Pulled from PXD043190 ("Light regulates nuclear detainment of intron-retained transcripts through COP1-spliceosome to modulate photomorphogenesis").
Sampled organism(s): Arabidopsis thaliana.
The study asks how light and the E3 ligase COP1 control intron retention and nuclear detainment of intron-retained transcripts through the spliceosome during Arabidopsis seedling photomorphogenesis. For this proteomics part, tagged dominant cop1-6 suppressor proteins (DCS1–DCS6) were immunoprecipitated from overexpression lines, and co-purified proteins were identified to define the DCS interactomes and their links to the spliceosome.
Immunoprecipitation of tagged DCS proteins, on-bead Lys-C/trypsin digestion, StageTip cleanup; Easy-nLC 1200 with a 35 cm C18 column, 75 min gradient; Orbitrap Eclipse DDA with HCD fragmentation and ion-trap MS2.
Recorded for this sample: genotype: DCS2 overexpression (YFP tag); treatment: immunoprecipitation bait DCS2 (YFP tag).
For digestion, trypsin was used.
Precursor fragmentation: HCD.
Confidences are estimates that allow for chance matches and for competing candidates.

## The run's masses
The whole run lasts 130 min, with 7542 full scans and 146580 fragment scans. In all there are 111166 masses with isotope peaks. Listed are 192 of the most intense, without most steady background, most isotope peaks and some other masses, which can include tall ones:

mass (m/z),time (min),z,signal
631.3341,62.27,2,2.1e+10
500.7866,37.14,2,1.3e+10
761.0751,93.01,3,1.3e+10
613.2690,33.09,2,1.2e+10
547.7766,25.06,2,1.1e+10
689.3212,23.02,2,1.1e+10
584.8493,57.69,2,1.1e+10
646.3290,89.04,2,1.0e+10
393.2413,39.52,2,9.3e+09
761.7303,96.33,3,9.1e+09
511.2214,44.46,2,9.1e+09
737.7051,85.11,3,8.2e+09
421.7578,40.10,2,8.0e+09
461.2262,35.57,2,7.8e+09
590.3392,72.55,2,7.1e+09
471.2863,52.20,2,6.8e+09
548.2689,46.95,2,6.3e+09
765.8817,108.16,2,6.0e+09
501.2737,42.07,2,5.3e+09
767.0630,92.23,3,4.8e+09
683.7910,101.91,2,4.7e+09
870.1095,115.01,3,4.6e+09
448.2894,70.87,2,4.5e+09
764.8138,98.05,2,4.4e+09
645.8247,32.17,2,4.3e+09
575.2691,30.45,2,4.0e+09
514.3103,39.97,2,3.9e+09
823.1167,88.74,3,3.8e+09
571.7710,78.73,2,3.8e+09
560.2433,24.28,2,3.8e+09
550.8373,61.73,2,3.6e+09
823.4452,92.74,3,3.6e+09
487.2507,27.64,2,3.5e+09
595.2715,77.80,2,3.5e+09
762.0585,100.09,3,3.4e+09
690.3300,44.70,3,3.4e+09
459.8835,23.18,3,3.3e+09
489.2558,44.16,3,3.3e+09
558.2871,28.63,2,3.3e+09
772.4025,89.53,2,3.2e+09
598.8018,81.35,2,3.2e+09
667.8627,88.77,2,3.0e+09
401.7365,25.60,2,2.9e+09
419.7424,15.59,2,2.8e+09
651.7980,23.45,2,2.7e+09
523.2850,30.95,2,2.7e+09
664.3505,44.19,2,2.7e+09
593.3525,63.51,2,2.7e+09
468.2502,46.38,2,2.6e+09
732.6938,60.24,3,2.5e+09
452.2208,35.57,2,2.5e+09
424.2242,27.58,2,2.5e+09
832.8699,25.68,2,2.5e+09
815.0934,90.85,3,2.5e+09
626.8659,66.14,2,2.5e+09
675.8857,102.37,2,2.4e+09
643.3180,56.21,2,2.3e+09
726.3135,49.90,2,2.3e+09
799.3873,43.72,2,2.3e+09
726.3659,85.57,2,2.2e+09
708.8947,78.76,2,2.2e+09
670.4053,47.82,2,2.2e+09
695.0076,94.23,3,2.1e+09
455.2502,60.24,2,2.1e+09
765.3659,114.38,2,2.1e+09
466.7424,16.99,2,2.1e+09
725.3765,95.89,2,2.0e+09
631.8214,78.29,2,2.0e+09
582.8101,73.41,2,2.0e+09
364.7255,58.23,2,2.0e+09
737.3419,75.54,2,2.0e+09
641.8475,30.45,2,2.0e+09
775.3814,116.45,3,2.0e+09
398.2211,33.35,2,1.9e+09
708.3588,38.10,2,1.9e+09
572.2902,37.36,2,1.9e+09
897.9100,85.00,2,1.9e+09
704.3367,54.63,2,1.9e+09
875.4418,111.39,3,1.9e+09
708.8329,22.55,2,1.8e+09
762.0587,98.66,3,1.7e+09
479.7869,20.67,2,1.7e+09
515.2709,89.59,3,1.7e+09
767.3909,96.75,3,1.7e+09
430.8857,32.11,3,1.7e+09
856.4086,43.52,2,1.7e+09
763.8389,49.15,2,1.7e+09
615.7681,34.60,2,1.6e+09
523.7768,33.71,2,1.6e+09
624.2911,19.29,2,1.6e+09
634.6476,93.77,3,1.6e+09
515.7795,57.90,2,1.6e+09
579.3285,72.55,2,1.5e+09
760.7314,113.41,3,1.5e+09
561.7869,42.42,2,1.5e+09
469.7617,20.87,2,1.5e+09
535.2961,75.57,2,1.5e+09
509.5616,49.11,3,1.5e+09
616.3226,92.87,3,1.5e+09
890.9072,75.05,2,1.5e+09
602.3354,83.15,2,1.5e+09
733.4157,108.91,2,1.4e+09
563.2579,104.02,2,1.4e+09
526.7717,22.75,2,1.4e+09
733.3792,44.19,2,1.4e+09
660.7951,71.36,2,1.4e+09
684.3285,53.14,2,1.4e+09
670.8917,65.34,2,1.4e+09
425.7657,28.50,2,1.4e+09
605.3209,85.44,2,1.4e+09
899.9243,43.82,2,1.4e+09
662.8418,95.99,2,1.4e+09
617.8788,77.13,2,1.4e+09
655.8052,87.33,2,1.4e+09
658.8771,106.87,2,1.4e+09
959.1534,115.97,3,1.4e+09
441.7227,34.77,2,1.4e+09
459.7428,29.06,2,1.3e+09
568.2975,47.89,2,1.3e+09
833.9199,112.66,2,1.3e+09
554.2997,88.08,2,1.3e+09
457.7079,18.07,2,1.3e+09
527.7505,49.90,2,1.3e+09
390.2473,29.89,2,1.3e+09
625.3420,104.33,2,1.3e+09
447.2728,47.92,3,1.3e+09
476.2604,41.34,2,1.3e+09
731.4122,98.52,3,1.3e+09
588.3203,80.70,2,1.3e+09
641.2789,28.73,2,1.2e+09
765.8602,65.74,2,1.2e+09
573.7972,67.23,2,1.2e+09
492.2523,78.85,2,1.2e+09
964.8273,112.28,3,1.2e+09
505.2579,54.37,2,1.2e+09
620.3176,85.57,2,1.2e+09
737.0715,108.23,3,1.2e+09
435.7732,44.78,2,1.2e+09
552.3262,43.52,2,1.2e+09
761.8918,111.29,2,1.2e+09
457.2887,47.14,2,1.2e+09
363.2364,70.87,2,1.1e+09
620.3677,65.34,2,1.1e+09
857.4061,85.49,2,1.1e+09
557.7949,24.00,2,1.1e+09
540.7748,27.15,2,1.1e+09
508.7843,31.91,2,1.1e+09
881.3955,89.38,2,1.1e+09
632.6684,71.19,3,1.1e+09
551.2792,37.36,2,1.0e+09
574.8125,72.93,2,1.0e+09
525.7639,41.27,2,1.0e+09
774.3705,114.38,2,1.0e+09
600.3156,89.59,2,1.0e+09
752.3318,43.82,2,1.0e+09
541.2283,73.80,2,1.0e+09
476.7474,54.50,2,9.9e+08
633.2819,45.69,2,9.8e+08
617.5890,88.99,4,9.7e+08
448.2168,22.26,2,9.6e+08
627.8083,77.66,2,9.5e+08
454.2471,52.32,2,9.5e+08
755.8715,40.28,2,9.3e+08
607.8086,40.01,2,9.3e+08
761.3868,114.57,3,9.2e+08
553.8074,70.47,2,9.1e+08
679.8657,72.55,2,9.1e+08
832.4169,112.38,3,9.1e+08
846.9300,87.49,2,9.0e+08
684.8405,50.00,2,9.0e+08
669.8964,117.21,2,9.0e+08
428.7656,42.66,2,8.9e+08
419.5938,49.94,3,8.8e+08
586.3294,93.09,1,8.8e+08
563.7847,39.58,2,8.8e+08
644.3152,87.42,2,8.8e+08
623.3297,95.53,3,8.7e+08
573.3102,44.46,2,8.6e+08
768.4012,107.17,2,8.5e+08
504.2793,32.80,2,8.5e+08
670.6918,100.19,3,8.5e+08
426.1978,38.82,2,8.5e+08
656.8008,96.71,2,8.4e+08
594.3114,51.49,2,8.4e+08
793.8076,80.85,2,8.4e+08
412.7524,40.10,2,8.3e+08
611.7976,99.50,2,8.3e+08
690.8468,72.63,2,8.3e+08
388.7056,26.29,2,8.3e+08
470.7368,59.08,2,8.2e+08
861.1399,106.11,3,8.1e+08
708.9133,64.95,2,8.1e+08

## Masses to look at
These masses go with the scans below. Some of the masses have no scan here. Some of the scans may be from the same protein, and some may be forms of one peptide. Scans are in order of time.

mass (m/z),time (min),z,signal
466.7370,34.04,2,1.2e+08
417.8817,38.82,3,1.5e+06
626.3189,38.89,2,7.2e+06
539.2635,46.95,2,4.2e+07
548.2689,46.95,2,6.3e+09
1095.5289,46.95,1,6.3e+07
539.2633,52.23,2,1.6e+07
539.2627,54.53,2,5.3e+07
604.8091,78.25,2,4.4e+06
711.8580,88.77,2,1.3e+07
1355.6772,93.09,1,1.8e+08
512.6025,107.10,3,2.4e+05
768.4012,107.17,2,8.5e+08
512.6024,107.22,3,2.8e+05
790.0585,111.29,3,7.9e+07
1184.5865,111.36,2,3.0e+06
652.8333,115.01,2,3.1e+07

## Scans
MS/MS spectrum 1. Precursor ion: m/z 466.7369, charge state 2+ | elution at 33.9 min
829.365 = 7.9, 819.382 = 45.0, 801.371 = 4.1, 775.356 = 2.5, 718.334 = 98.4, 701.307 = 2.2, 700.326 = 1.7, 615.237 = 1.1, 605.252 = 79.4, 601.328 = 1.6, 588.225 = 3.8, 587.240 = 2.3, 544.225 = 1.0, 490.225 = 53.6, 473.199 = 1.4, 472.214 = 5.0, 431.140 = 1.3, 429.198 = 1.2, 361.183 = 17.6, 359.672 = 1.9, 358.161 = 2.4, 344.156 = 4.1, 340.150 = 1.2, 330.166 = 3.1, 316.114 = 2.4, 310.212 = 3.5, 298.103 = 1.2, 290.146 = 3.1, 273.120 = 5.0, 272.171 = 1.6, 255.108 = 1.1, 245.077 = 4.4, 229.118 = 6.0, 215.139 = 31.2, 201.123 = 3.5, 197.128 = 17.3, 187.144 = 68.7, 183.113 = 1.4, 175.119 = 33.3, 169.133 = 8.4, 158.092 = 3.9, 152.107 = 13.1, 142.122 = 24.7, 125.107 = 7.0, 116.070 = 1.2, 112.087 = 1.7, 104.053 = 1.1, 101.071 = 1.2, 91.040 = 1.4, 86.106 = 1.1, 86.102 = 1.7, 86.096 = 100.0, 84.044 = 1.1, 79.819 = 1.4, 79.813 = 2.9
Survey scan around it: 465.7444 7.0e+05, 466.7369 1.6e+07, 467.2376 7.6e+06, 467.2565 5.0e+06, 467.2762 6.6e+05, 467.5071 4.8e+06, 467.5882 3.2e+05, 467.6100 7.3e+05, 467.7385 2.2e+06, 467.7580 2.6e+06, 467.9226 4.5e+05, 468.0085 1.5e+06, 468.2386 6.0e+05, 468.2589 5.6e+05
Peak identities: y(1) +R = 175.119; y(2) +D = 290.146; y(3) +A = 361.183; y(4) +E = 490.225; y(5) +D = 605.252; y(6) +L = 718.334; y(6)^2+ = 359.672; y(7) +T = 819.382; b(2) +LT = 215.139; y(1)-NH3 = 158.092; y(2)-NH3 = 273.120; y(3)-NH3 = 344.156; y(4)-H2O = 472.214; y(4)-NH3 = 473.199; y(5)-H2O = 587.240; y(5)-NH3 = 588.225; y(6)-H2O = 700.326; y(6)-NH3 = 701.307; y(7)-H2O = 801.371; b(2)-H2O = 197.128; b(3)-H2O = 310.212; a(2) = 187.144; int LD-CO = 201.123; int LD = 229.118; int DE = 245.077; int DEA-H2O = 298.103; int DEA = 316.114; int TLD = 330.166; int LDE-H2O = 340.150; int LDE = 358.161; int LDEA = 429.198; int DEAD = 431.140; imm. E-H2O = 84.044; imm. L/I = 86.096; imm. R-NH3 = 112.087
Best hit: LTLDEADR (99%)
Source protein: DEAD-box ATP-dependent RNA helicase 35 (RH35, Q9LU46) (or a close relative)

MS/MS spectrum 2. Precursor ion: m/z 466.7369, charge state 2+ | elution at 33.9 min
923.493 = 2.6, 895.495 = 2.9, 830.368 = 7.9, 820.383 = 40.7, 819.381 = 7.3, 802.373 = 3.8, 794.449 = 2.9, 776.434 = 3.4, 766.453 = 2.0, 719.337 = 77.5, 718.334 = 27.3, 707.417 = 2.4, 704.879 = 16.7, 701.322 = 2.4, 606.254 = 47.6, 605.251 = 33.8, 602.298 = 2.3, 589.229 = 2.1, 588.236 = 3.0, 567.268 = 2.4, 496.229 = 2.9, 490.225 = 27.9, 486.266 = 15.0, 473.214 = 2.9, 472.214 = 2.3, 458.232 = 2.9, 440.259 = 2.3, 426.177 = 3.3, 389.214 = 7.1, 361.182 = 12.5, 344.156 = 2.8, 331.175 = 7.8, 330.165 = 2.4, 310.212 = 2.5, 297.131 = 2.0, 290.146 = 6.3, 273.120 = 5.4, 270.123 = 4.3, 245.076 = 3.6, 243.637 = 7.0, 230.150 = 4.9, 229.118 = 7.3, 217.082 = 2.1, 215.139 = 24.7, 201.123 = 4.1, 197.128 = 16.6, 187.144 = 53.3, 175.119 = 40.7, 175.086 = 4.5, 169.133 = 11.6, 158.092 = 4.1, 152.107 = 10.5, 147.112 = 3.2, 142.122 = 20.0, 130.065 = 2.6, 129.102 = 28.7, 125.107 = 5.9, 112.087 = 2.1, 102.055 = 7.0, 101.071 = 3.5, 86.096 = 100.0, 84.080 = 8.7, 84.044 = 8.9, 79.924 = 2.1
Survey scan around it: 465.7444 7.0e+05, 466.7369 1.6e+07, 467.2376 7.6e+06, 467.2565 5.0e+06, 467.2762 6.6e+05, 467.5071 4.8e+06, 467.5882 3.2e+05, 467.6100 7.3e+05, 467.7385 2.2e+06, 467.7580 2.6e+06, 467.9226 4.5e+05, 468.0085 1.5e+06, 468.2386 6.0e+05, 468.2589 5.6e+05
Same precursor as scan 1 and at about the same time. The peaks in common include that scan's b(2), y(1), y(2), y(3), y(4), y(5), y(6) and y(7).
Peak identities: y(1) +R = 175.119; y(2) +D = 290.146; y(3) +A = 361.182; y(4) +E = 490.225; y(5) +D = 605.251; y(6) +L = 718.334; y(7) +T = 819.381; b(2) +LT = 215.139; y(1)-NH3 = 158.092; y(2)-NH3 = 273.120; y(3)-NH3 = 344.156; y(4)-H2O = 472.214; b(2)-H2O = 197.128; b(3)-H2O = 310.212; a(2) = 187.144; int LD-CO = 201.123; int DE-CO = 217.082; int LD = 229.118; int DE = 245.076; int TLD = 330.165; imm. E-H2O = 84.044; imm. L/I = 86.096; imm. E = 102.055; imm. R-NH3 = 112.087
Best hit: LTLDEADR (99%)
Source protein: DEAD-box ATP-dependent RNA helicase 35 (RH35, Q9LU46) (or a close relative)

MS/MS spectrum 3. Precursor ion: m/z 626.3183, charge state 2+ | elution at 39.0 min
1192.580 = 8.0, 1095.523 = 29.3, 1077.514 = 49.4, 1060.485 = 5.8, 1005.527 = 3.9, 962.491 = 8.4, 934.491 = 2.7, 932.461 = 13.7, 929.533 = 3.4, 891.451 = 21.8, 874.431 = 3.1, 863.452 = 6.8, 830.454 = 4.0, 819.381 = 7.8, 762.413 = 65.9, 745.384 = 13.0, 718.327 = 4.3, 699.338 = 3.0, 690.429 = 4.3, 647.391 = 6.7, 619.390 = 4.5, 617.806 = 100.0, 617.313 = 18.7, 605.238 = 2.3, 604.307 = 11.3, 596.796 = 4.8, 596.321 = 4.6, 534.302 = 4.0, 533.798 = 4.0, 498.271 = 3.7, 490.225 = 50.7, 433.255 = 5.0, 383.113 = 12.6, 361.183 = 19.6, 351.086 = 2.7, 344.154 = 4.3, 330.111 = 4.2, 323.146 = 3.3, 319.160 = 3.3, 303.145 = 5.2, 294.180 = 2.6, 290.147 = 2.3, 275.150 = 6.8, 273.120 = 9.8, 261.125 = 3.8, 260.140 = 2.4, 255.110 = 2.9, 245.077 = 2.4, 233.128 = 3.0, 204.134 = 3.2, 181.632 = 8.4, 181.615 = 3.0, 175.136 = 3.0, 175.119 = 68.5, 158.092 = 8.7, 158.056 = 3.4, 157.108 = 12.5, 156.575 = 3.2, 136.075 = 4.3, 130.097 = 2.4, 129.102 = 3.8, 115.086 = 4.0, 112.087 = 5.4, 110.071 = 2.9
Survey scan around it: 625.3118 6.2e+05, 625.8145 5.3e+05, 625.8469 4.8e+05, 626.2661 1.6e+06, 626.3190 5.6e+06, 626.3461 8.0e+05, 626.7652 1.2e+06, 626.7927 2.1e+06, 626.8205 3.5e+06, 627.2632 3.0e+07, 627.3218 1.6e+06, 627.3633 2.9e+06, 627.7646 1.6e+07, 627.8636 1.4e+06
Against scan 1, the neutral mass is about 319.16 Da heavier. Shared peaks include that scan's y(1), y(2), y(3), y(4), y(6) and y(7). Moved by the same mass: scan 1's b(2) to 534.302 (b(4) here).
Peak identities: y(1) +R = 175.119; y(2) +D = 290.147; y(3) +A = 361.183; y(4) +E = 490.225; y(6) +LD = 718.327; y(7) +T = 819.381; y(8) +L = 932.461; y(9) +Y = 1095.523; b(3) +RYL = 433.255; b(4) +T = 534.302; b(5) +L = 647.391; b(6) +D = 762.413; b(7) +E = 891.451; b(8) +A = 962.491; b(9) +D = 1077.514; y(1)-H2O = 157.108; y(1)-NH3 = 158.092; y(2)-NH3 = 273.120; y(3)-NH3 = 344.154; b(2)-NH3 = 303.145; b(6)-NH3 = 745.384; b(7)-NH3 = 874.431; b(9)-NH3 = 1060.485; a(5) = 619.390; a(8) = 934.491; precursor-H2O^2+ = 617.313; precursor-NH3^2+ = 617.806; int DE = 245.077; imm. R-NH3 = 112.087; imm. Y = 136.075
Best hit: RYLTLDEADR (99%)
Source protein: DEAD-box ATP-dependent RNA helicase 35 (RH35, Q9LU46)

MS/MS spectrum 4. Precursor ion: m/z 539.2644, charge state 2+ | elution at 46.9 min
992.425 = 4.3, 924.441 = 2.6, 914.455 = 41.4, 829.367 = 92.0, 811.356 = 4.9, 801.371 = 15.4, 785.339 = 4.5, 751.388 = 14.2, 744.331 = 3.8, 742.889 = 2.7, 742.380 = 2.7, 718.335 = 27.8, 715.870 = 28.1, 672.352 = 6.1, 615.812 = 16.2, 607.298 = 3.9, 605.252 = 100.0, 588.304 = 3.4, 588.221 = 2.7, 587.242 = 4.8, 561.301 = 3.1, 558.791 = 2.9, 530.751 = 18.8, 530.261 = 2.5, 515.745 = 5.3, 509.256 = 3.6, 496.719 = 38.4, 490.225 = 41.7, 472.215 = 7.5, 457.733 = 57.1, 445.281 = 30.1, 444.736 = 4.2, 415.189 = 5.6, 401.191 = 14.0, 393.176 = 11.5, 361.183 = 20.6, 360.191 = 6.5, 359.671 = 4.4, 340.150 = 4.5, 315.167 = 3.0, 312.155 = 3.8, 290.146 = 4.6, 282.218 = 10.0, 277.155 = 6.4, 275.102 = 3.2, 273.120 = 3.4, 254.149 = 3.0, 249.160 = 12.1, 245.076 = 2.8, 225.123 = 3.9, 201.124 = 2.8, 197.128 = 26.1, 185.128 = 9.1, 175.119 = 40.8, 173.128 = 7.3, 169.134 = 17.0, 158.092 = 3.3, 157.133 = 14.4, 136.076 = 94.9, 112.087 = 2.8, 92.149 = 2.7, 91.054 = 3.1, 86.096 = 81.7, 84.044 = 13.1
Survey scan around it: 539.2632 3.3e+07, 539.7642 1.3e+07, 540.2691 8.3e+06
Relative to scan 1, the neutral mass is about 145.06 Da heavier. The peaks in common include that scan's y(1), y(2), y(3), y(4), y(5), y(6) and y(6)^2+. Moved by the same mass: that scan's b(2) to 360.191 (b(3) here).
Peak identities: y(1) +R = 175.119; y(2) +D = 290.146; y(3) +A = 361.183; y(4) +E = 490.225; y(5) +D = 605.252; y(6) +L = 718.335; y(6)^2+ = 359.671; y(7) +T[Dehydrated] = 801.371; y(7)^2+ = 401.191; y(8) +L = 914.455; y(8)^2+ = 457.733; b(2) +YL = 277.155; b(3) +T[Dehydrated] = 360.191; b(5) +LD = 588.304; y(1)-NH3 = 158.092; y(2)-NH3 = 273.120; y(4)-H2O = 472.215; y(5)-H2O = 587.242; y(5)-NH3 = 588.221; a(2) = 249.160; precursor-H2O^2+ = 530.261; precursor-NH3^2+ = 530.751; int LT[Dehydrated]-CO = 169.134; int LT[Dehydrated] = 197.128; int DE = 245.076; int T[Dehydrated]LD = 312.155; imm. E-H2O = 84.044; imm. L/I = 86.096; imm. R-NH3 = 112.087; imm. Y = 136.076
Best hit: YLT[Dehydrated]LDEADR (90%)
Source protein: DEAD-box ATP-dependent RNA helicase 35 (RH35, Q9LU46)

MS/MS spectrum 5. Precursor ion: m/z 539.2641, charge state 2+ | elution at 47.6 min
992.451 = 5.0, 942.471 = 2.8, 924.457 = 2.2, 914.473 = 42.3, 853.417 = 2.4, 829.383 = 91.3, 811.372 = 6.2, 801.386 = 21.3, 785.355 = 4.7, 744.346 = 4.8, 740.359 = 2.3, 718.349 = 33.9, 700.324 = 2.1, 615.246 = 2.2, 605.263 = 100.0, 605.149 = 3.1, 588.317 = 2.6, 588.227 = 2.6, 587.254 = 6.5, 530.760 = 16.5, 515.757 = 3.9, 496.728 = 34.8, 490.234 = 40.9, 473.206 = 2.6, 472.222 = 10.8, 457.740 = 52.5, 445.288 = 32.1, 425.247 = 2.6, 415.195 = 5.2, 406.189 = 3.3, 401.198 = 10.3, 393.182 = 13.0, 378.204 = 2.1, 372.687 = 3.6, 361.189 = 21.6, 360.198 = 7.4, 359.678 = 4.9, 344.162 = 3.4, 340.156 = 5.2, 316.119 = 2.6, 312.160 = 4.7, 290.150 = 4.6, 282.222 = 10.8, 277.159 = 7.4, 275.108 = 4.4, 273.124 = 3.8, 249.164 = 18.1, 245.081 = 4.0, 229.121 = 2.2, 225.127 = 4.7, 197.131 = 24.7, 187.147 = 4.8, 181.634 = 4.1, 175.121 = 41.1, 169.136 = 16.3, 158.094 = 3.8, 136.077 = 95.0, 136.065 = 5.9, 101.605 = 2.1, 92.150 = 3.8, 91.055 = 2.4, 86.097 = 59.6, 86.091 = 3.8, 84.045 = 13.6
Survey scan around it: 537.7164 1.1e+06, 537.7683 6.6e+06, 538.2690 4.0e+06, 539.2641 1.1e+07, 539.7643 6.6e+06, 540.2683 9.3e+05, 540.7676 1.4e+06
The same precursor as scan 4. Recurring here: that scan's y(4), y(5), y(6), y(6)^2+, y(7), y(7)^2+, y(8) and y(8)^2+.
Peak identities: y(1) +R = 175.121; y(2) +D = 290.150; y(3) +A = 361.189; y(4) +E = 490.234; y(5) +D = 605.263; y(6) +L = 718.349; y(6)^2+ = 359.678; y(7) +T[Dehydrated] = 801.386; y(7)^2+ = 401.198; y(8) +L = 914.473; y(8)^2+ = 457.740; b(2) +YL = 277.159; b(3) +T[Dehydrated] = 360.198; b(5) +LD = 588.317; y(1)-NH3 = 158.094; y(2)-NH3 = 273.124; y(3)-NH3 = 344.162; y(4)-H2O = 472.222; y(4)-NH3 = 473.206; y(5)-H2O = 587.254; a(2) = 249.164; precursor-NH3^2+ = 530.760; int LT[Dehydrated]-CO = 169.136; int LT[Dehydrated] = 197.131; int LD = 229.121; int DE = 245.081; int T[Dehydrated]LD = 312.160; int DEA = 316.119; int LT[Dehydrated]LD = 425.247; imm. E-H2O = 84.045; imm. L/I = 86.097; imm. Y = 136.077
Best hit: YLT[Dehydrated]LDEADR (90%)
Source protein: DEAD-box ATP-dependent RNA helicase 35 (RH35, Q9LU46)

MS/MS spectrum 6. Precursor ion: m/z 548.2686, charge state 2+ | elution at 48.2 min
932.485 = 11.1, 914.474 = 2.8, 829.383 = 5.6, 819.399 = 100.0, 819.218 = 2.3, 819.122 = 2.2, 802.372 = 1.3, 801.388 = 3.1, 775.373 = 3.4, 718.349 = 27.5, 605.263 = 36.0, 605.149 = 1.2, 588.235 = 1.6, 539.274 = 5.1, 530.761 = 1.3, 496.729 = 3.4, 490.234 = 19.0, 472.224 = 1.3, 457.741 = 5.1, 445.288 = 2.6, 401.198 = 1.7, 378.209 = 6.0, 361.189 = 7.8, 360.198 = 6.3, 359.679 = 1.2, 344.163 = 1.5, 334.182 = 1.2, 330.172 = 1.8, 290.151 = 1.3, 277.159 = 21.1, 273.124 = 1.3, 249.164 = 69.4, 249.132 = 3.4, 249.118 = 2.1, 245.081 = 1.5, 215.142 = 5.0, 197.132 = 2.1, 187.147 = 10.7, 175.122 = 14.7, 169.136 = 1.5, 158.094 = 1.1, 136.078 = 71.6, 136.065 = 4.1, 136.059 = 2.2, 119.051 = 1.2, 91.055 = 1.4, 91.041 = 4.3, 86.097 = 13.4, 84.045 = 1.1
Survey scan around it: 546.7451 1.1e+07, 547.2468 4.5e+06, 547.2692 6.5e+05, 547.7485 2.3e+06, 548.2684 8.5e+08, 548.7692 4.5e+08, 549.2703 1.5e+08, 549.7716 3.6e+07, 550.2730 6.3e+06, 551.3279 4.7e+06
Compared with scan 4, the neutral mass is about 18.01 Da heavier. Recurring here: that scan's b(2), y(1), y(2), y(3), y(4), y(5), y(6) and y(6)^2+. Shifted by that mass: scan 4's b(3) to 378.209, y(8) to 932.485.
Peak identities: y(1) +R = 175.122; y(2) +D = 290.151; y(3) +A = 361.189; y(4) +E = 490.234; y(5) +D = 605.263; y(6) +L = 718.349; y(6)^2+ = 359.679; y(7) +T = 819.399; y(8) +L = 932.485; b(2) +YL = 277.159; b(3) +T = 378.209; y(1)-NH3 = 158.094; y(2)-NH3 = 273.124; y(3)-NH3 = 344.163; y(4)-H2O = 472.224; y(5)-NH3 = 588.235; y(7)-H2O = 801.388; y(7)-NH3 = 802.372; y(7)-H2O^2+ = 401.198; y(8)-H2O = 914.474; y(8)-H2O^2+ = 457.741; b(3)-H2O = 360.198; a(2) = 249.164; precursor-H2O^2+ = 539.274; int LT-CO = 187.147; int LT-H2O = 197.132; int LT = 215.142; int DE = 245.081; int TLD = 330.172; imm. E-H2O = 84.045; imm. L/I = 86.097; imm. Y = 136.078
Best hit: YLTLDEADR (99%)
Source protein: DEAD-box ATP-dependent RNA helicase 35 (RH35, Q9LU46)

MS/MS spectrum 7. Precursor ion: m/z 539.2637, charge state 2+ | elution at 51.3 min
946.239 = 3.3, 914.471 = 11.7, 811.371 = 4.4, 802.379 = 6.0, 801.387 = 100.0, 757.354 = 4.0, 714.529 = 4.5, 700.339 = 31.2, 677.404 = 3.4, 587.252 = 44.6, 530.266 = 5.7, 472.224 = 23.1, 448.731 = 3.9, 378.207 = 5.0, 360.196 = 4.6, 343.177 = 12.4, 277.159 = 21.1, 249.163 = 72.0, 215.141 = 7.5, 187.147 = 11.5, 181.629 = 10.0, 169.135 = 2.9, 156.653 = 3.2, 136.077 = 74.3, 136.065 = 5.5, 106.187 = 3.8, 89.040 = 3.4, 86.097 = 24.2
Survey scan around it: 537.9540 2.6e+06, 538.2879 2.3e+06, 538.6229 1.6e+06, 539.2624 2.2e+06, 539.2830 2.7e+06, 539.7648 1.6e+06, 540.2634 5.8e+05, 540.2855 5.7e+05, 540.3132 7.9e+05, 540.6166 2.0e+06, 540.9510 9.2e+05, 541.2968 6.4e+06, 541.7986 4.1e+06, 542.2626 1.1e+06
Same precursor as scan 5, but 4 min later. A modification may sit on another residue here, which would move the fragments between the two sites. Recurring here: that scan's b(2), y(7) and y(8).
Peak identities: y(3) +AD[Dehydrated]R = 343.177; y(4) +E = 472.224; y(5) +D = 587.252; y(6) +L = 700.339; y(7) +T = 801.387; y(8) +L = 914.471; b(2) +YL = 277.159; b(3) +T = 378.207; y(8)-H2O^2+ = 448.731; b(3)-H2O = 360.196; a(2) = 249.163; precursor-H2O^2+ = 530.266; int LT-CO = 187.147; int LT = 215.141; imm. L/I = 86.097; imm. Y = 136.077
Best hit: YLTLDEAD[Dehydrated]R (85%); alternatively other (15%)
Source protein: DEAD-box ATP-dependent RNA helicase 35 (RH35, Q9LU46)

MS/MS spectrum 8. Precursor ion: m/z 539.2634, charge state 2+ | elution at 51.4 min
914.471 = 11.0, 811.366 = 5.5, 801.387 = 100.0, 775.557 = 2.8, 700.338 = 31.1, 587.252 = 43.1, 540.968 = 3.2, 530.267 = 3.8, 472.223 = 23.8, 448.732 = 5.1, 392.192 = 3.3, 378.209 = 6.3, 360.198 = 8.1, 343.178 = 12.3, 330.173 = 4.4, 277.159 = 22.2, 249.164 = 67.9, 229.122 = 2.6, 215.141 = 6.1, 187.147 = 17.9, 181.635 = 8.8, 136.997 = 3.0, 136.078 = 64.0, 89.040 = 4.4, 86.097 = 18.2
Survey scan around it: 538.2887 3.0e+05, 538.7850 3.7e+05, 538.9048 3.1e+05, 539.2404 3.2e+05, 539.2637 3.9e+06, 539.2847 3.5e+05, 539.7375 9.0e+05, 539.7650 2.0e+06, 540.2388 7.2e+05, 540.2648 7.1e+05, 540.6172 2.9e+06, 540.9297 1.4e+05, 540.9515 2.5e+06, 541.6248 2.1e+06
Same precursor as scan 7 and at about the same time. Recurring here: scan 7's b(2), b(3), y(3), y(4), y(5), y(6), y(7) and y(8).
Peak identities: y(3) +AD[Dehydrated]R = 343.178; y(4) +E = 472.223; y(5) +D = 587.252; y(6) +L = 700.338; y(7) +T = 801.387; y(8) +L = 914.471; b(2) +YL = 277.159; b(3) +T = 378.209; y(7)-H2O^2+ = 392.192; y(8)-H2O^2+ = 448.732; b(3)-H2O = 360.198; a(2) = 249.164; precursor-H2O^2+ = 530.267; int LT-CO = 187.147; int LT = 215.141; int LD = 229.122; int TLD = 330.173; imm. L/I = 86.097; imm. Y = 136.078
Best hit: YLTLDEAD[Dehydrated]R (85%); alternatively other (15%)
Source protein: DEAD-box ATP-dependent RNA helicase 35 (RH35, Q9LU46)

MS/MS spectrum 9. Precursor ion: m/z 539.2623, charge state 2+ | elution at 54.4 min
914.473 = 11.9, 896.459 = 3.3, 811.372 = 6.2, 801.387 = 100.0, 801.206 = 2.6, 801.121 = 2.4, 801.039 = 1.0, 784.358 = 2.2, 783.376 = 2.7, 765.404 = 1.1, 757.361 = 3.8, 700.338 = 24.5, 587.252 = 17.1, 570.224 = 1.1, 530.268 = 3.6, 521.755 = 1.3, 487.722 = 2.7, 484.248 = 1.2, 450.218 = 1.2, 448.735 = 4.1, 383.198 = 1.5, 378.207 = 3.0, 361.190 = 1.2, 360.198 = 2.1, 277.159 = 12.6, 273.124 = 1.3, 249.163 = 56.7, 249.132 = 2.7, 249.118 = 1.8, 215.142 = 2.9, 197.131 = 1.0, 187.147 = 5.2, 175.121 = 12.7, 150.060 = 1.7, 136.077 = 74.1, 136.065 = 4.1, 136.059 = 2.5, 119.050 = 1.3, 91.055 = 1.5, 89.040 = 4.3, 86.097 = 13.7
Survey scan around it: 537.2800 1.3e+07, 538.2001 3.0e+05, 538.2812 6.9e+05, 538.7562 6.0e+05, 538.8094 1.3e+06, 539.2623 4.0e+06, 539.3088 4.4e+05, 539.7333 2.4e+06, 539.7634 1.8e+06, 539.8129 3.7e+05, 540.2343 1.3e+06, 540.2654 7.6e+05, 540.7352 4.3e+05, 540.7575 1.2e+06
Same precursor as scan 8, but 3 min later. A modification may sit on another residue here, which would move the fragments between the two sites. The peaks in common include that scan's b(2), b(3), y(5), y(6), y(7) and y(8).
Peak identities: y(1) +R = 175.121; y(3) +AD = 361.190; y(5) +D[Dehydrated]E = 587.252; y(6) +L = 700.338; y(7) +T = 801.387; y(8) +L = 914.473; b(2) +YL = 277.159; b(3) +T = 378.207; y(2)-NH3 = 273.124; y(5)-NH3 = 570.224; y(7)-H2O = 783.376; y(7)-NH3 = 784.358; y(8)-H2O = 896.459; y(8)-H2O^2+ = 448.735; b(3)-H2O = 360.198; a(2) = 249.163; precursor-H2O^2+ = 530.268; int LT-CO = 187.147; int LT-H2O = 197.131; int LT = 215.142; imm. L/I = 86.097; imm. Y = 136.077
Best hit: YLTLD[Dehydrated]EADR (60%); alternatively YLTLDE[Dehydrated]ADR (30%)
Same sequence; the site is what is uncertain.
Source protein: DEAD-box ATP-dependent RNA helicase 35 (RH35, Q9LU46)

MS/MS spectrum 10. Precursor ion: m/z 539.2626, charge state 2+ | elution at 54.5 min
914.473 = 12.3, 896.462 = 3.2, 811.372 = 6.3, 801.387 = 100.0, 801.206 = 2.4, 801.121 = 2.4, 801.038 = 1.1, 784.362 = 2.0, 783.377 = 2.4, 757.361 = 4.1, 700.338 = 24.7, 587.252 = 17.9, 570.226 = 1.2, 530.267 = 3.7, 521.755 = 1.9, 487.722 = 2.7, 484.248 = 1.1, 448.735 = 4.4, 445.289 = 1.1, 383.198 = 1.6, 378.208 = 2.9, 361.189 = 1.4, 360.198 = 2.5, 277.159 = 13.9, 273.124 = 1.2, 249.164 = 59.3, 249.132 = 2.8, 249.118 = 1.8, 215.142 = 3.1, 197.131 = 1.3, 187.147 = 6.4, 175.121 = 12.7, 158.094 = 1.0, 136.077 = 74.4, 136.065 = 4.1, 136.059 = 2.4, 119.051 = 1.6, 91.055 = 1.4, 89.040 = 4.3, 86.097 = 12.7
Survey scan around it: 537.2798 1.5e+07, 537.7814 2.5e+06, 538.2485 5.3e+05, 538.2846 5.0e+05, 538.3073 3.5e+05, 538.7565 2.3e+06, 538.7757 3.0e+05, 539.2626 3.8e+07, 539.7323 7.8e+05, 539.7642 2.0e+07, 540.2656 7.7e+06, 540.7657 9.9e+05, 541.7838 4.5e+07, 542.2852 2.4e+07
The same precursor as scan 8, but 3 min later. A modification may sit on another residue here, which would move the fragments between the two sites. The peaks in common include that scan's b(2), b(3), y(5), y(6), y(7) and y(8).
Peak identities: y(1) +R = 175.121; y(3) +AD = 361.189; y(5) +D[Dehydrated]E = 587.252; y(6) +L = 700.338; y(7) +T = 801.387; y(8) +L = 914.473; b(2) +YL = 277.159; b(3) +T = 378.208; y(1)-NH3 = 158.094; y(2)-NH3 = 273.124; y(5)-NH3 = 570.226; y(7)-H2O = 783.377; y(7)-NH3 = 784.362; y(8)-H2O = 896.462; y(8)-H2O^2+ = 448.735; b(3)-H2O = 360.198; a(2) = 249.164; precursor-H2O^2+ = 530.267; int LT-CO = 187.147; int LT-H2O = 197.131; int LT = 215.142; imm. L/I = 86.097; imm. Y = 136.077
Best hit: YLTLD[Dehydrated]EADR (60%); alternatively YLTLDE[Dehydrated]ADR (30%)
Same sequence; the site is what is uncertain.
Source protein: DEAD-box ATP-dependent RNA helicase 35 (RH35, Q9LU46)

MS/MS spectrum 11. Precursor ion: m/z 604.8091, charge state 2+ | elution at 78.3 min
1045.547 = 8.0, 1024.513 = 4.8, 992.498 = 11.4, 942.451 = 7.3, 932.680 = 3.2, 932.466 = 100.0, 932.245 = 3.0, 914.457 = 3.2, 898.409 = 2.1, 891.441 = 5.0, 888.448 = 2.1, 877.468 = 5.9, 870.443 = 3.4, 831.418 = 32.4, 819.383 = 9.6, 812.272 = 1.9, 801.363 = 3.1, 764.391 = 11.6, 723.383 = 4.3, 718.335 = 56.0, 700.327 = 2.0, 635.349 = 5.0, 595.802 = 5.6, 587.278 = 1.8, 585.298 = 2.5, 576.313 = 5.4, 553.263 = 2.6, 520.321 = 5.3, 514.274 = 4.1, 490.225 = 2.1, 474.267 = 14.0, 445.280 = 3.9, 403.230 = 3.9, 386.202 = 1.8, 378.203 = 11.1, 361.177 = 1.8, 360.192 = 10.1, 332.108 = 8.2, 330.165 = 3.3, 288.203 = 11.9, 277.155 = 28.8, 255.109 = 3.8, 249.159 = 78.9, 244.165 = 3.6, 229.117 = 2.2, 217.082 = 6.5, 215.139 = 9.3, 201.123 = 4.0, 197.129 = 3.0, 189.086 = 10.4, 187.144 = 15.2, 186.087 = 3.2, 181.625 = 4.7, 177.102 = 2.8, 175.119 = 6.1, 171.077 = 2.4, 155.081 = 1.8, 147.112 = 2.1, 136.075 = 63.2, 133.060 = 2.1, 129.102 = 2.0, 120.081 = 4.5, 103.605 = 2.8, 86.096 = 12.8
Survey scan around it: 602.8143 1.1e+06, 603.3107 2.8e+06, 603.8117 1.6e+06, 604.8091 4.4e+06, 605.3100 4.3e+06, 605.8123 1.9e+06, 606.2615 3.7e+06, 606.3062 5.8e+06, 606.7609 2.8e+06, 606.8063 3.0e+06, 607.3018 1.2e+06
Compared with scan 6, the neutral mass is about 113.08 Da heavier. The peaks in common include scan 6's b(2) and b(3). Shifted by that mass: that scan's y(1) to 288.203 (y(2) here), y(2) to 403.230 (y(3) here), y(3) to 474.267 (y(4) here), y(5) to 718.335 (y(6) here), y(6) to 831.418 (y(7) here).
Peak identities: y(2) +RL = 288.203; y(3) +D = 403.230; y(4) +A = 474.267; y(6) +DE = 718.335; y(7) +L = 831.418; y(8) +T = 932.466; y(9) +L = 1045.547; b(2) +YL = 277.155; b(3) +T = 378.203; y(3)-NH3 = 386.202; y(5)-H2O = 585.298; y(6)-H2O = 700.327; y(8)-H2O = 914.457; y(9)-H2O^2+ = 514.274; b(3)-H2O = 360.192; a(2) = 249.159; precursor-H2O^2+ = 595.802; int LT-CO = 187.144; int LT-H2O = 197.129; int LD-CO = 201.123; int LT = 215.139; int LD = 229.117; int TLD = 330.165; imm. L/I = 86.096; imm. Y = 136.075
Best hit: YLTLDEADRL (99%)
Source protein: DEAD-box ATP-dependent RNA helicase 35 (RH35, Q9LU46)

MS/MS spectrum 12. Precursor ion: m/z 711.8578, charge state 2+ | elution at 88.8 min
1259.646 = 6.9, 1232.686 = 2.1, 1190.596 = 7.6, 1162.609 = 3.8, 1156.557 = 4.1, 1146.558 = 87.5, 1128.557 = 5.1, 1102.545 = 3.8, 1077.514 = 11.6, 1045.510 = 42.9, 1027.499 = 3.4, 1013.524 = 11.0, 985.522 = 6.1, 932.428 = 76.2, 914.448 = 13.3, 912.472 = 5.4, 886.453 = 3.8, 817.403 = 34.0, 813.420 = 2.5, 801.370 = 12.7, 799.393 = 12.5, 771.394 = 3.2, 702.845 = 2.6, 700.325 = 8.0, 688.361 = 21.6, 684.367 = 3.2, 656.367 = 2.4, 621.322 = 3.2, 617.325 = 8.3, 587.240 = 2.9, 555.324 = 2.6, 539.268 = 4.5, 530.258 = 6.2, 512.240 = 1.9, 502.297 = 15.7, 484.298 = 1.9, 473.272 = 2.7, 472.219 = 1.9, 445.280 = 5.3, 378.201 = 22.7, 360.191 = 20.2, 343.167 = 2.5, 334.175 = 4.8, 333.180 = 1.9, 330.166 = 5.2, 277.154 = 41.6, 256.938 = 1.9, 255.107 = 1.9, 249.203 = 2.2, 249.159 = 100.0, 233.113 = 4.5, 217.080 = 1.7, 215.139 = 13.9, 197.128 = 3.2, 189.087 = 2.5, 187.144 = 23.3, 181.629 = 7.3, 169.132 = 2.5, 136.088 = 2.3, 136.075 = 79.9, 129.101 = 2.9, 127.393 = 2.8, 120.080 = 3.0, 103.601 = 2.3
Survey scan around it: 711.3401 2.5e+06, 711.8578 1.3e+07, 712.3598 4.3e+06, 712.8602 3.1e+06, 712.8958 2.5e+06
Against scan 11, the neutral mass is about 214.10 Da heavier. The peaks in common include scan 11's b(2) and b(3). Moved by the same mass: scan 11's y(2) to 502.297 (y(4) here), y(3) to 617.325 (y(5) here), y(4) to 688.361 (y(6) here), y(6) to 932.428 (y(8) here), y(7) to 1045.510 (y(9) here).
Peak identities: y(2) +VD = 233.113; y(4) +RL = 502.297; y(5) +D = 617.325; y(6) +A = 688.361; y(7) +E = 817.403; y(8) +D = 932.428; y(9) +L = 1045.510; y(10) +T = 1146.558; y(11) +L = 1259.646; b(2) +YL = 277.154; b(3) +T = 378.201; b(9) = 1077.514; b(9)^2+ = 539.268; b(10) +L = 1190.596; y(7)-H2O = 799.393; y(9)-H2O = 1027.499; y(10)-H2O = 1128.557; y(11)-H2O^2+ = 621.322; b(3)-H2O = 360.191; b(4)-H2O = 473.272; b(9)-H2O^2+ = 530.258; a(2) = 249.159; a(10) = 1162.609; precursor-H2O^2+ = 702.845; int LT-CO = 187.144; int LT-H2O = 197.128; int LT = 215.139; int TLD = 330.166; imm. Y = 136.075
Best hit: YLTLDEADRLVD (99%)
Source protein: DEAD-box ATP-dependent RNA helicase 35 (RH35, Q9LU46)

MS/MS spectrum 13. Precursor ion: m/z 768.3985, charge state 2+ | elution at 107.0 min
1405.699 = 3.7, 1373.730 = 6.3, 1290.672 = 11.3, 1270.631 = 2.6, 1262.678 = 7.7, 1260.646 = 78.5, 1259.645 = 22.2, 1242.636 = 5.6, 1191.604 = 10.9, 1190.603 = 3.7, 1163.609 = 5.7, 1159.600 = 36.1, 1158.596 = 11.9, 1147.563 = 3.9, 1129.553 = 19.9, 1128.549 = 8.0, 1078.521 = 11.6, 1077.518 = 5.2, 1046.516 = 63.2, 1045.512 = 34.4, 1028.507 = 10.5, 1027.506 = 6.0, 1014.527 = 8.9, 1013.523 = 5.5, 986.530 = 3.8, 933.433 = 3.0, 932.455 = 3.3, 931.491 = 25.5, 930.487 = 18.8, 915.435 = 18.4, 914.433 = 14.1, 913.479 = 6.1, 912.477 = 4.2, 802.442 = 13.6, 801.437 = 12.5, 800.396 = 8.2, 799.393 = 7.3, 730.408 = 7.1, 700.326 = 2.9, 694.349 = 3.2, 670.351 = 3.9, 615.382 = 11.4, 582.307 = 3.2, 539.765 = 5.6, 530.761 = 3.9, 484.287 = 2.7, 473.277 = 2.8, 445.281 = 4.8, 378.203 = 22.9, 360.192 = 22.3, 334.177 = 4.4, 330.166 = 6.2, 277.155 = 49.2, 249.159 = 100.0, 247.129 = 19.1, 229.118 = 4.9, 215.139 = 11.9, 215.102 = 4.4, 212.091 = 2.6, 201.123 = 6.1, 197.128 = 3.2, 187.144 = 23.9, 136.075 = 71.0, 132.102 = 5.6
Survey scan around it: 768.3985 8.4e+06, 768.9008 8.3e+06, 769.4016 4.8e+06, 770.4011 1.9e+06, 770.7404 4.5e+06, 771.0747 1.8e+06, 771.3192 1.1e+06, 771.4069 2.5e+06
Compared with scan 12, this peptide measures about 113.08 Da heavier. The peaks in common include scan 12's b(2), b(3), b(9) and b(10). Shifted by that mass: scan 12's y(4) to 615.382 (y(5) here), y(5) to 730.408 (y(6) here), y(7) to 930.487 (y(8) here), y(8) to 1045.512 (y(9) here), y(9) to 1158.596 (y(10) here).
Peak identities: y(1) +L = 132.102; y(2) +D = 247.129; y(5) +RLV = 615.382; y(6) +D = 730.408; y(8) +EA = 930.487; y(9) +D = 1045.512; y(10) +L = 1158.596; y(11) +T = 1259.645; b(2) +YL = 277.155; b(3) +T = 378.203; b(9) = 1077.518; b(10) +L = 1190.603; y(2)-H2O = 229.118; y(8)-H2O = 912.477; y(9)-H2O = 1027.506; b(3)-H2O = 360.192; b(4)-H2O = 473.277; a(2) = 249.159; int LT-CO = 187.144; int LT-H2O = 197.128; int VD = 215.102; int LT = 215.139; int TLD = 330.166; int DRLV = 484.287; imm. Y = 136.075
Best hit: YLTLDEADRLVDL (99%)
Source protein: DEAD-box ATP-dependent RNA helicase 35 (RH35, Q9LU46)

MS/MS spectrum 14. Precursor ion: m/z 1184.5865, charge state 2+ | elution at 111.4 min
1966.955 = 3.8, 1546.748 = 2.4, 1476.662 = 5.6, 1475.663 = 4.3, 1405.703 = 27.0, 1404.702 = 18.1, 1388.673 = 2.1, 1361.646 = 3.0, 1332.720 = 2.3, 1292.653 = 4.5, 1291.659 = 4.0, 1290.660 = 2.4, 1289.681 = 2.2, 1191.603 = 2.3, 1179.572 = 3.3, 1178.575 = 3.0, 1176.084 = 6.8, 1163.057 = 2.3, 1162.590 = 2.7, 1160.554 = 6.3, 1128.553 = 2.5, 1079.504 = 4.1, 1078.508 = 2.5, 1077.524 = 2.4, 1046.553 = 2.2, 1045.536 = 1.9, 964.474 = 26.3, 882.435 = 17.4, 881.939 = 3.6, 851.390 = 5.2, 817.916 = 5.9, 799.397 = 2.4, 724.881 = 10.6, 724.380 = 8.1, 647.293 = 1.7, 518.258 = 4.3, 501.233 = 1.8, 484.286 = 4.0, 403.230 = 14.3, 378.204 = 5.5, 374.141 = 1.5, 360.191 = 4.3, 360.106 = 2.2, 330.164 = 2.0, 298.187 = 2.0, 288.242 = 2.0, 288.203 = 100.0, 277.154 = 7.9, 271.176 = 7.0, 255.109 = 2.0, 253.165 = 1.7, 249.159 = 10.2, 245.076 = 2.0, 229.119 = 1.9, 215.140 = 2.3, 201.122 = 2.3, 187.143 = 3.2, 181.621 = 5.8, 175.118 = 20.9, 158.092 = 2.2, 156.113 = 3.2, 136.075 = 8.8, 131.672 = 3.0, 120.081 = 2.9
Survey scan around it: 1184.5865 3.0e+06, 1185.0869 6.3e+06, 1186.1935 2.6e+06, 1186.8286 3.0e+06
Against scan 13, this peptide measures about 832.38 Da heavier. The peaks in common include that scan's b(2), b(3) and b(9). Shifted by that mass: scan 13's y(1) to 964.474 (y(8) here), y(2) to 1079.504 (y(9) here).
Peak identities: y(1) +R = 175.118; y(2) +I = 288.203; y(3) +D = 403.230; y(4) +D = 518.258; y(5) +E = 647.293; y(7) +GF = 851.390; y(8) +L = 964.474; y(9) +D = 1079.504; y(10) +V = 1178.575; y(11) +L = 1291.659; y(12)^2+ +R = 724.380; y(15)^2+ +EAD = 881.939; b(2) +YL = 277.154; b(3) +T = 378.204; b(9) = 1077.524; b(11) +LV = 1289.681; b(12) +D = 1404.702; y(1)-NH3 = 158.092; y(2)-NH3 = 271.176; y(4)-NH3 = 501.233; y(10)-H2O = 1160.554; b(3)-H2O = 360.191; a(2) = 249.159; precursor-NH3^2+ = 1176.084; int LT-CO = 187.143; int LD-CO = 201.122; int LT = 215.140; int LD = 229.119; int DE = 245.076; int TLD = 330.164; int EDD = 360.106; int DRLV = 484.286; imm. F = 120.081; imm. Y = 136.075; y(12)^2+ 13C = 724.881; y(10) 13C = 1179.572; y(11) 13C = 1292.653; b(12) 13C = 1405.703
Best hit: YLTLDEADRLVDLGFEDDIR (99%)
Source protein: DEAD-box ATP-dependent RNA helicase 35 (RH35, Q9LU46)

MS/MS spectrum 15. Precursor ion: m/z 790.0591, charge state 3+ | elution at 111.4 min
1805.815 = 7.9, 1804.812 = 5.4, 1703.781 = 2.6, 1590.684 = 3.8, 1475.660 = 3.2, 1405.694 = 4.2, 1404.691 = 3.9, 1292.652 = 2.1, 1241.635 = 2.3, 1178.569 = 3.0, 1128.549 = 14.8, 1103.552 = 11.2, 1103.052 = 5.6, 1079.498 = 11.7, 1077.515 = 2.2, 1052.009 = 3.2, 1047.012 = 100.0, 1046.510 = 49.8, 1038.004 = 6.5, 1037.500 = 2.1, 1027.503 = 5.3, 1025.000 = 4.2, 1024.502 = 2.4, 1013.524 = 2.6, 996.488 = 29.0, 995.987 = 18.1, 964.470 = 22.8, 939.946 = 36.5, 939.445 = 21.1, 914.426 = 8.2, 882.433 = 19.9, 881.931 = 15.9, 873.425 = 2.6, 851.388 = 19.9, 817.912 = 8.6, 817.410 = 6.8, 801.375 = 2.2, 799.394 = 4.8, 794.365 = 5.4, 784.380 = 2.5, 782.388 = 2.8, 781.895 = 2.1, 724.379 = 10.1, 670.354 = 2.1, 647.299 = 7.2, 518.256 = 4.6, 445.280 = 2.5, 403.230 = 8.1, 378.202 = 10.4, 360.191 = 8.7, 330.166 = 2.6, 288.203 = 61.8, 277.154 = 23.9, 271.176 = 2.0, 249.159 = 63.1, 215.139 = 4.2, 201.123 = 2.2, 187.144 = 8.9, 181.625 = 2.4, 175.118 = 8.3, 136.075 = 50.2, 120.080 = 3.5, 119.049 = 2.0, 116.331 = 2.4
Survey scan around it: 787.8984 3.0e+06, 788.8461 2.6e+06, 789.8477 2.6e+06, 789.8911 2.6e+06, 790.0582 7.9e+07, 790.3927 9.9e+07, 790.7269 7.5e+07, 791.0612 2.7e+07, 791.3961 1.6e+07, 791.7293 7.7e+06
Same neutral mass as scan 14, in a different charge state and at about the same time. Shared peaks include scan 14's y(4), y(5), y(7), y(8), y(9), y(10), y(12)^2+ and y(15)^2+.
Peak identities: y(1) +R = 175.118; y(2) +I = 288.203; y(3) +D = 403.230; y(4) +D = 518.256; y(5) +E = 647.299; y(6) +F = 794.365; y(7) +G = 851.388; y(8) +L = 964.470; y(9) +D = 1079.498; y(10) +V = 1178.569; y(12)^2+ +RL = 724.379; y(13)^2+ +D = 781.895; y(14)^2+ +A = 817.410; y(15)^2+ +E = 881.931; y(16)^2+ +D = 939.445; y(17)^2+ +L = 995.987; y(18)^2+ +T = 1046.510; y(19)^2+ +L = 1103.052; b(2) +YL = 277.154; b(3) +T = 378.202; b(9) = 1077.515; b(12) +LVD = 1404.691; y(2)-NH3 = 271.176; y(15)-NH3^2+ = 873.425; y(18)-H2O^2+ = 1037.500; y(18)-NH3^2+ = 1038.004; b(3)-H2O = 360.191; a(2) = 249.159; precursor-NH3^3+ = 784.380; int LT-CO = 187.144; int LT = 215.139; int TLD = 330.166; imm. F = 120.080; imm. Y = 136.075; y(14)^2+ 13C = 817.912; y(15)^2+ 13C = 882.433; y(16)^2+ 13C = 939.946; y(17)^2+ 13C = 996.488; y(18)^2+ 13C = 1047.012; y(19)^2+ 13C = 1103.552; b(12) 13C = 1405.694
Best hit: YLTLDEADRLVDLGFEDDIR (99%)
Source protein: DEAD-box ATP-dependent RNA helicase 35 (RH35, Q9LU46)

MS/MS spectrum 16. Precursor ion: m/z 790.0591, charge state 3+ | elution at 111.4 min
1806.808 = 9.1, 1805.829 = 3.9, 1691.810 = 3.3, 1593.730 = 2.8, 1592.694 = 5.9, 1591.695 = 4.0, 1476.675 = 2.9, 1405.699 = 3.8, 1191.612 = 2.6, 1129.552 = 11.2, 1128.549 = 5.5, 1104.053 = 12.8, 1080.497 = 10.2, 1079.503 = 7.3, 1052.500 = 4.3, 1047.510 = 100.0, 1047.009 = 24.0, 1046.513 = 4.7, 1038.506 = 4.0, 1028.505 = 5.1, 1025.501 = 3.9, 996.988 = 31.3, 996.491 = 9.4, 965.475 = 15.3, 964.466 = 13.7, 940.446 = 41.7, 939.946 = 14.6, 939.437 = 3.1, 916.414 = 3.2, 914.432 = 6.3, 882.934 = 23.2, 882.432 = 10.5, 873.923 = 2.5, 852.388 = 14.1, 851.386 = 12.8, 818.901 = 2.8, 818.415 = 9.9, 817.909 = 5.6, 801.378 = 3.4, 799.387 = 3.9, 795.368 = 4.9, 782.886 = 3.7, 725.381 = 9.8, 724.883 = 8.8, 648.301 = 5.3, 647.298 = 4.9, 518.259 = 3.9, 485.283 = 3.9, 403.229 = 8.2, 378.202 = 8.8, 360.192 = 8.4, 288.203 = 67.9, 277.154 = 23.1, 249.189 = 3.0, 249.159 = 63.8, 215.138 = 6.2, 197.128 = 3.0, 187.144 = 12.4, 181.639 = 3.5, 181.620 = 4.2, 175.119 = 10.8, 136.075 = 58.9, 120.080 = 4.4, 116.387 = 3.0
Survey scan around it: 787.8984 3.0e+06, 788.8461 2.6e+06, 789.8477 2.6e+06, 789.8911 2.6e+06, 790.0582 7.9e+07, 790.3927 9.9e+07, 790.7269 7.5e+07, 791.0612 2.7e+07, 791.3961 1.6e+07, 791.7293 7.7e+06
Same precursor as scan 15 and at about the same time. Recurring here: scan 15's y(3), y(4), y(5), y(7), y(8), y(9), y(16)^2+ and y(18)^2+.
Peak identities: y(1) +R = 175.119; y(2) +I = 288.203; y(3) +D = 403.229; y(4) +D = 518.259; y(5) +E = 647.298; y(7) +GF = 851.386; y(8) +L = 964.466; y(9) +D = 1079.503; y(16)^2+ = 939.437; y(18)^2+ +TL = 1046.513; b(2) +YL = 277.154; b(3) +T = 378.202; b(3)-H2O = 360.192; a(2) = 249.159; imm. F = 120.080; imm. Y = 136.075; y(8) 13C = 965.475
Best hit: YLTLDEADRLVDLGFEDDIR (99%)
Source protein: DEAD-box ATP-dependent RNA helicase 35 (RH35, Q9LU46)

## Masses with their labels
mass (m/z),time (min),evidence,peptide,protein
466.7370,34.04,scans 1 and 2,LTLDEADR,RH35 (or a close relative)
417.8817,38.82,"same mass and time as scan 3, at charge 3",RYLTLDEADR,RH35
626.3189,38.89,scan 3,RYLTLDEADR,RH35
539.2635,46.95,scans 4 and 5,YLT[Dehydrated]LDEADR,RH35
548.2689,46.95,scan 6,YLTLDEADR,RH35
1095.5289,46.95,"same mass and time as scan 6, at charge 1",YLTLDEADR,RH35
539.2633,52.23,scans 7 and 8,YLTLDEAD[Dehydrated]R,RH35
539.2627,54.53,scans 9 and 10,YLTLD[Dehydrated]EADR (site uncertain),RH35
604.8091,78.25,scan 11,YLTLDEADRL,RH35
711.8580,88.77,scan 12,YLTLDEADRLVD,RH35
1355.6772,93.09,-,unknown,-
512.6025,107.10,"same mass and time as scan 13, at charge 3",YLTLDEADRLVDL,RH35
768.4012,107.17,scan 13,YLTLDEADRLVDL,RH35
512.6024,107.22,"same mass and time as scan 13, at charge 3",YLTLDEADRLVDL,RH35
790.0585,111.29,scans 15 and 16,YLTLDEADRLVDLGFEDDIR,RH35
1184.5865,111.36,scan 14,YLTLDEADRLVDLGFEDDIR,RH35
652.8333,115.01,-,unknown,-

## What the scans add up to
- Scans 1, 2, 3, 4, 5, 6, 7, 8, 9, 10, 11, 12, 13, 14, 15 and 16: 7 peptides of DEAD-box ATP-dependent RNA helicase 35 (RH35, Q9LU46). These scans cover residues 304-324 of its 591 residues. 1 of the peptides could also come from a close relative.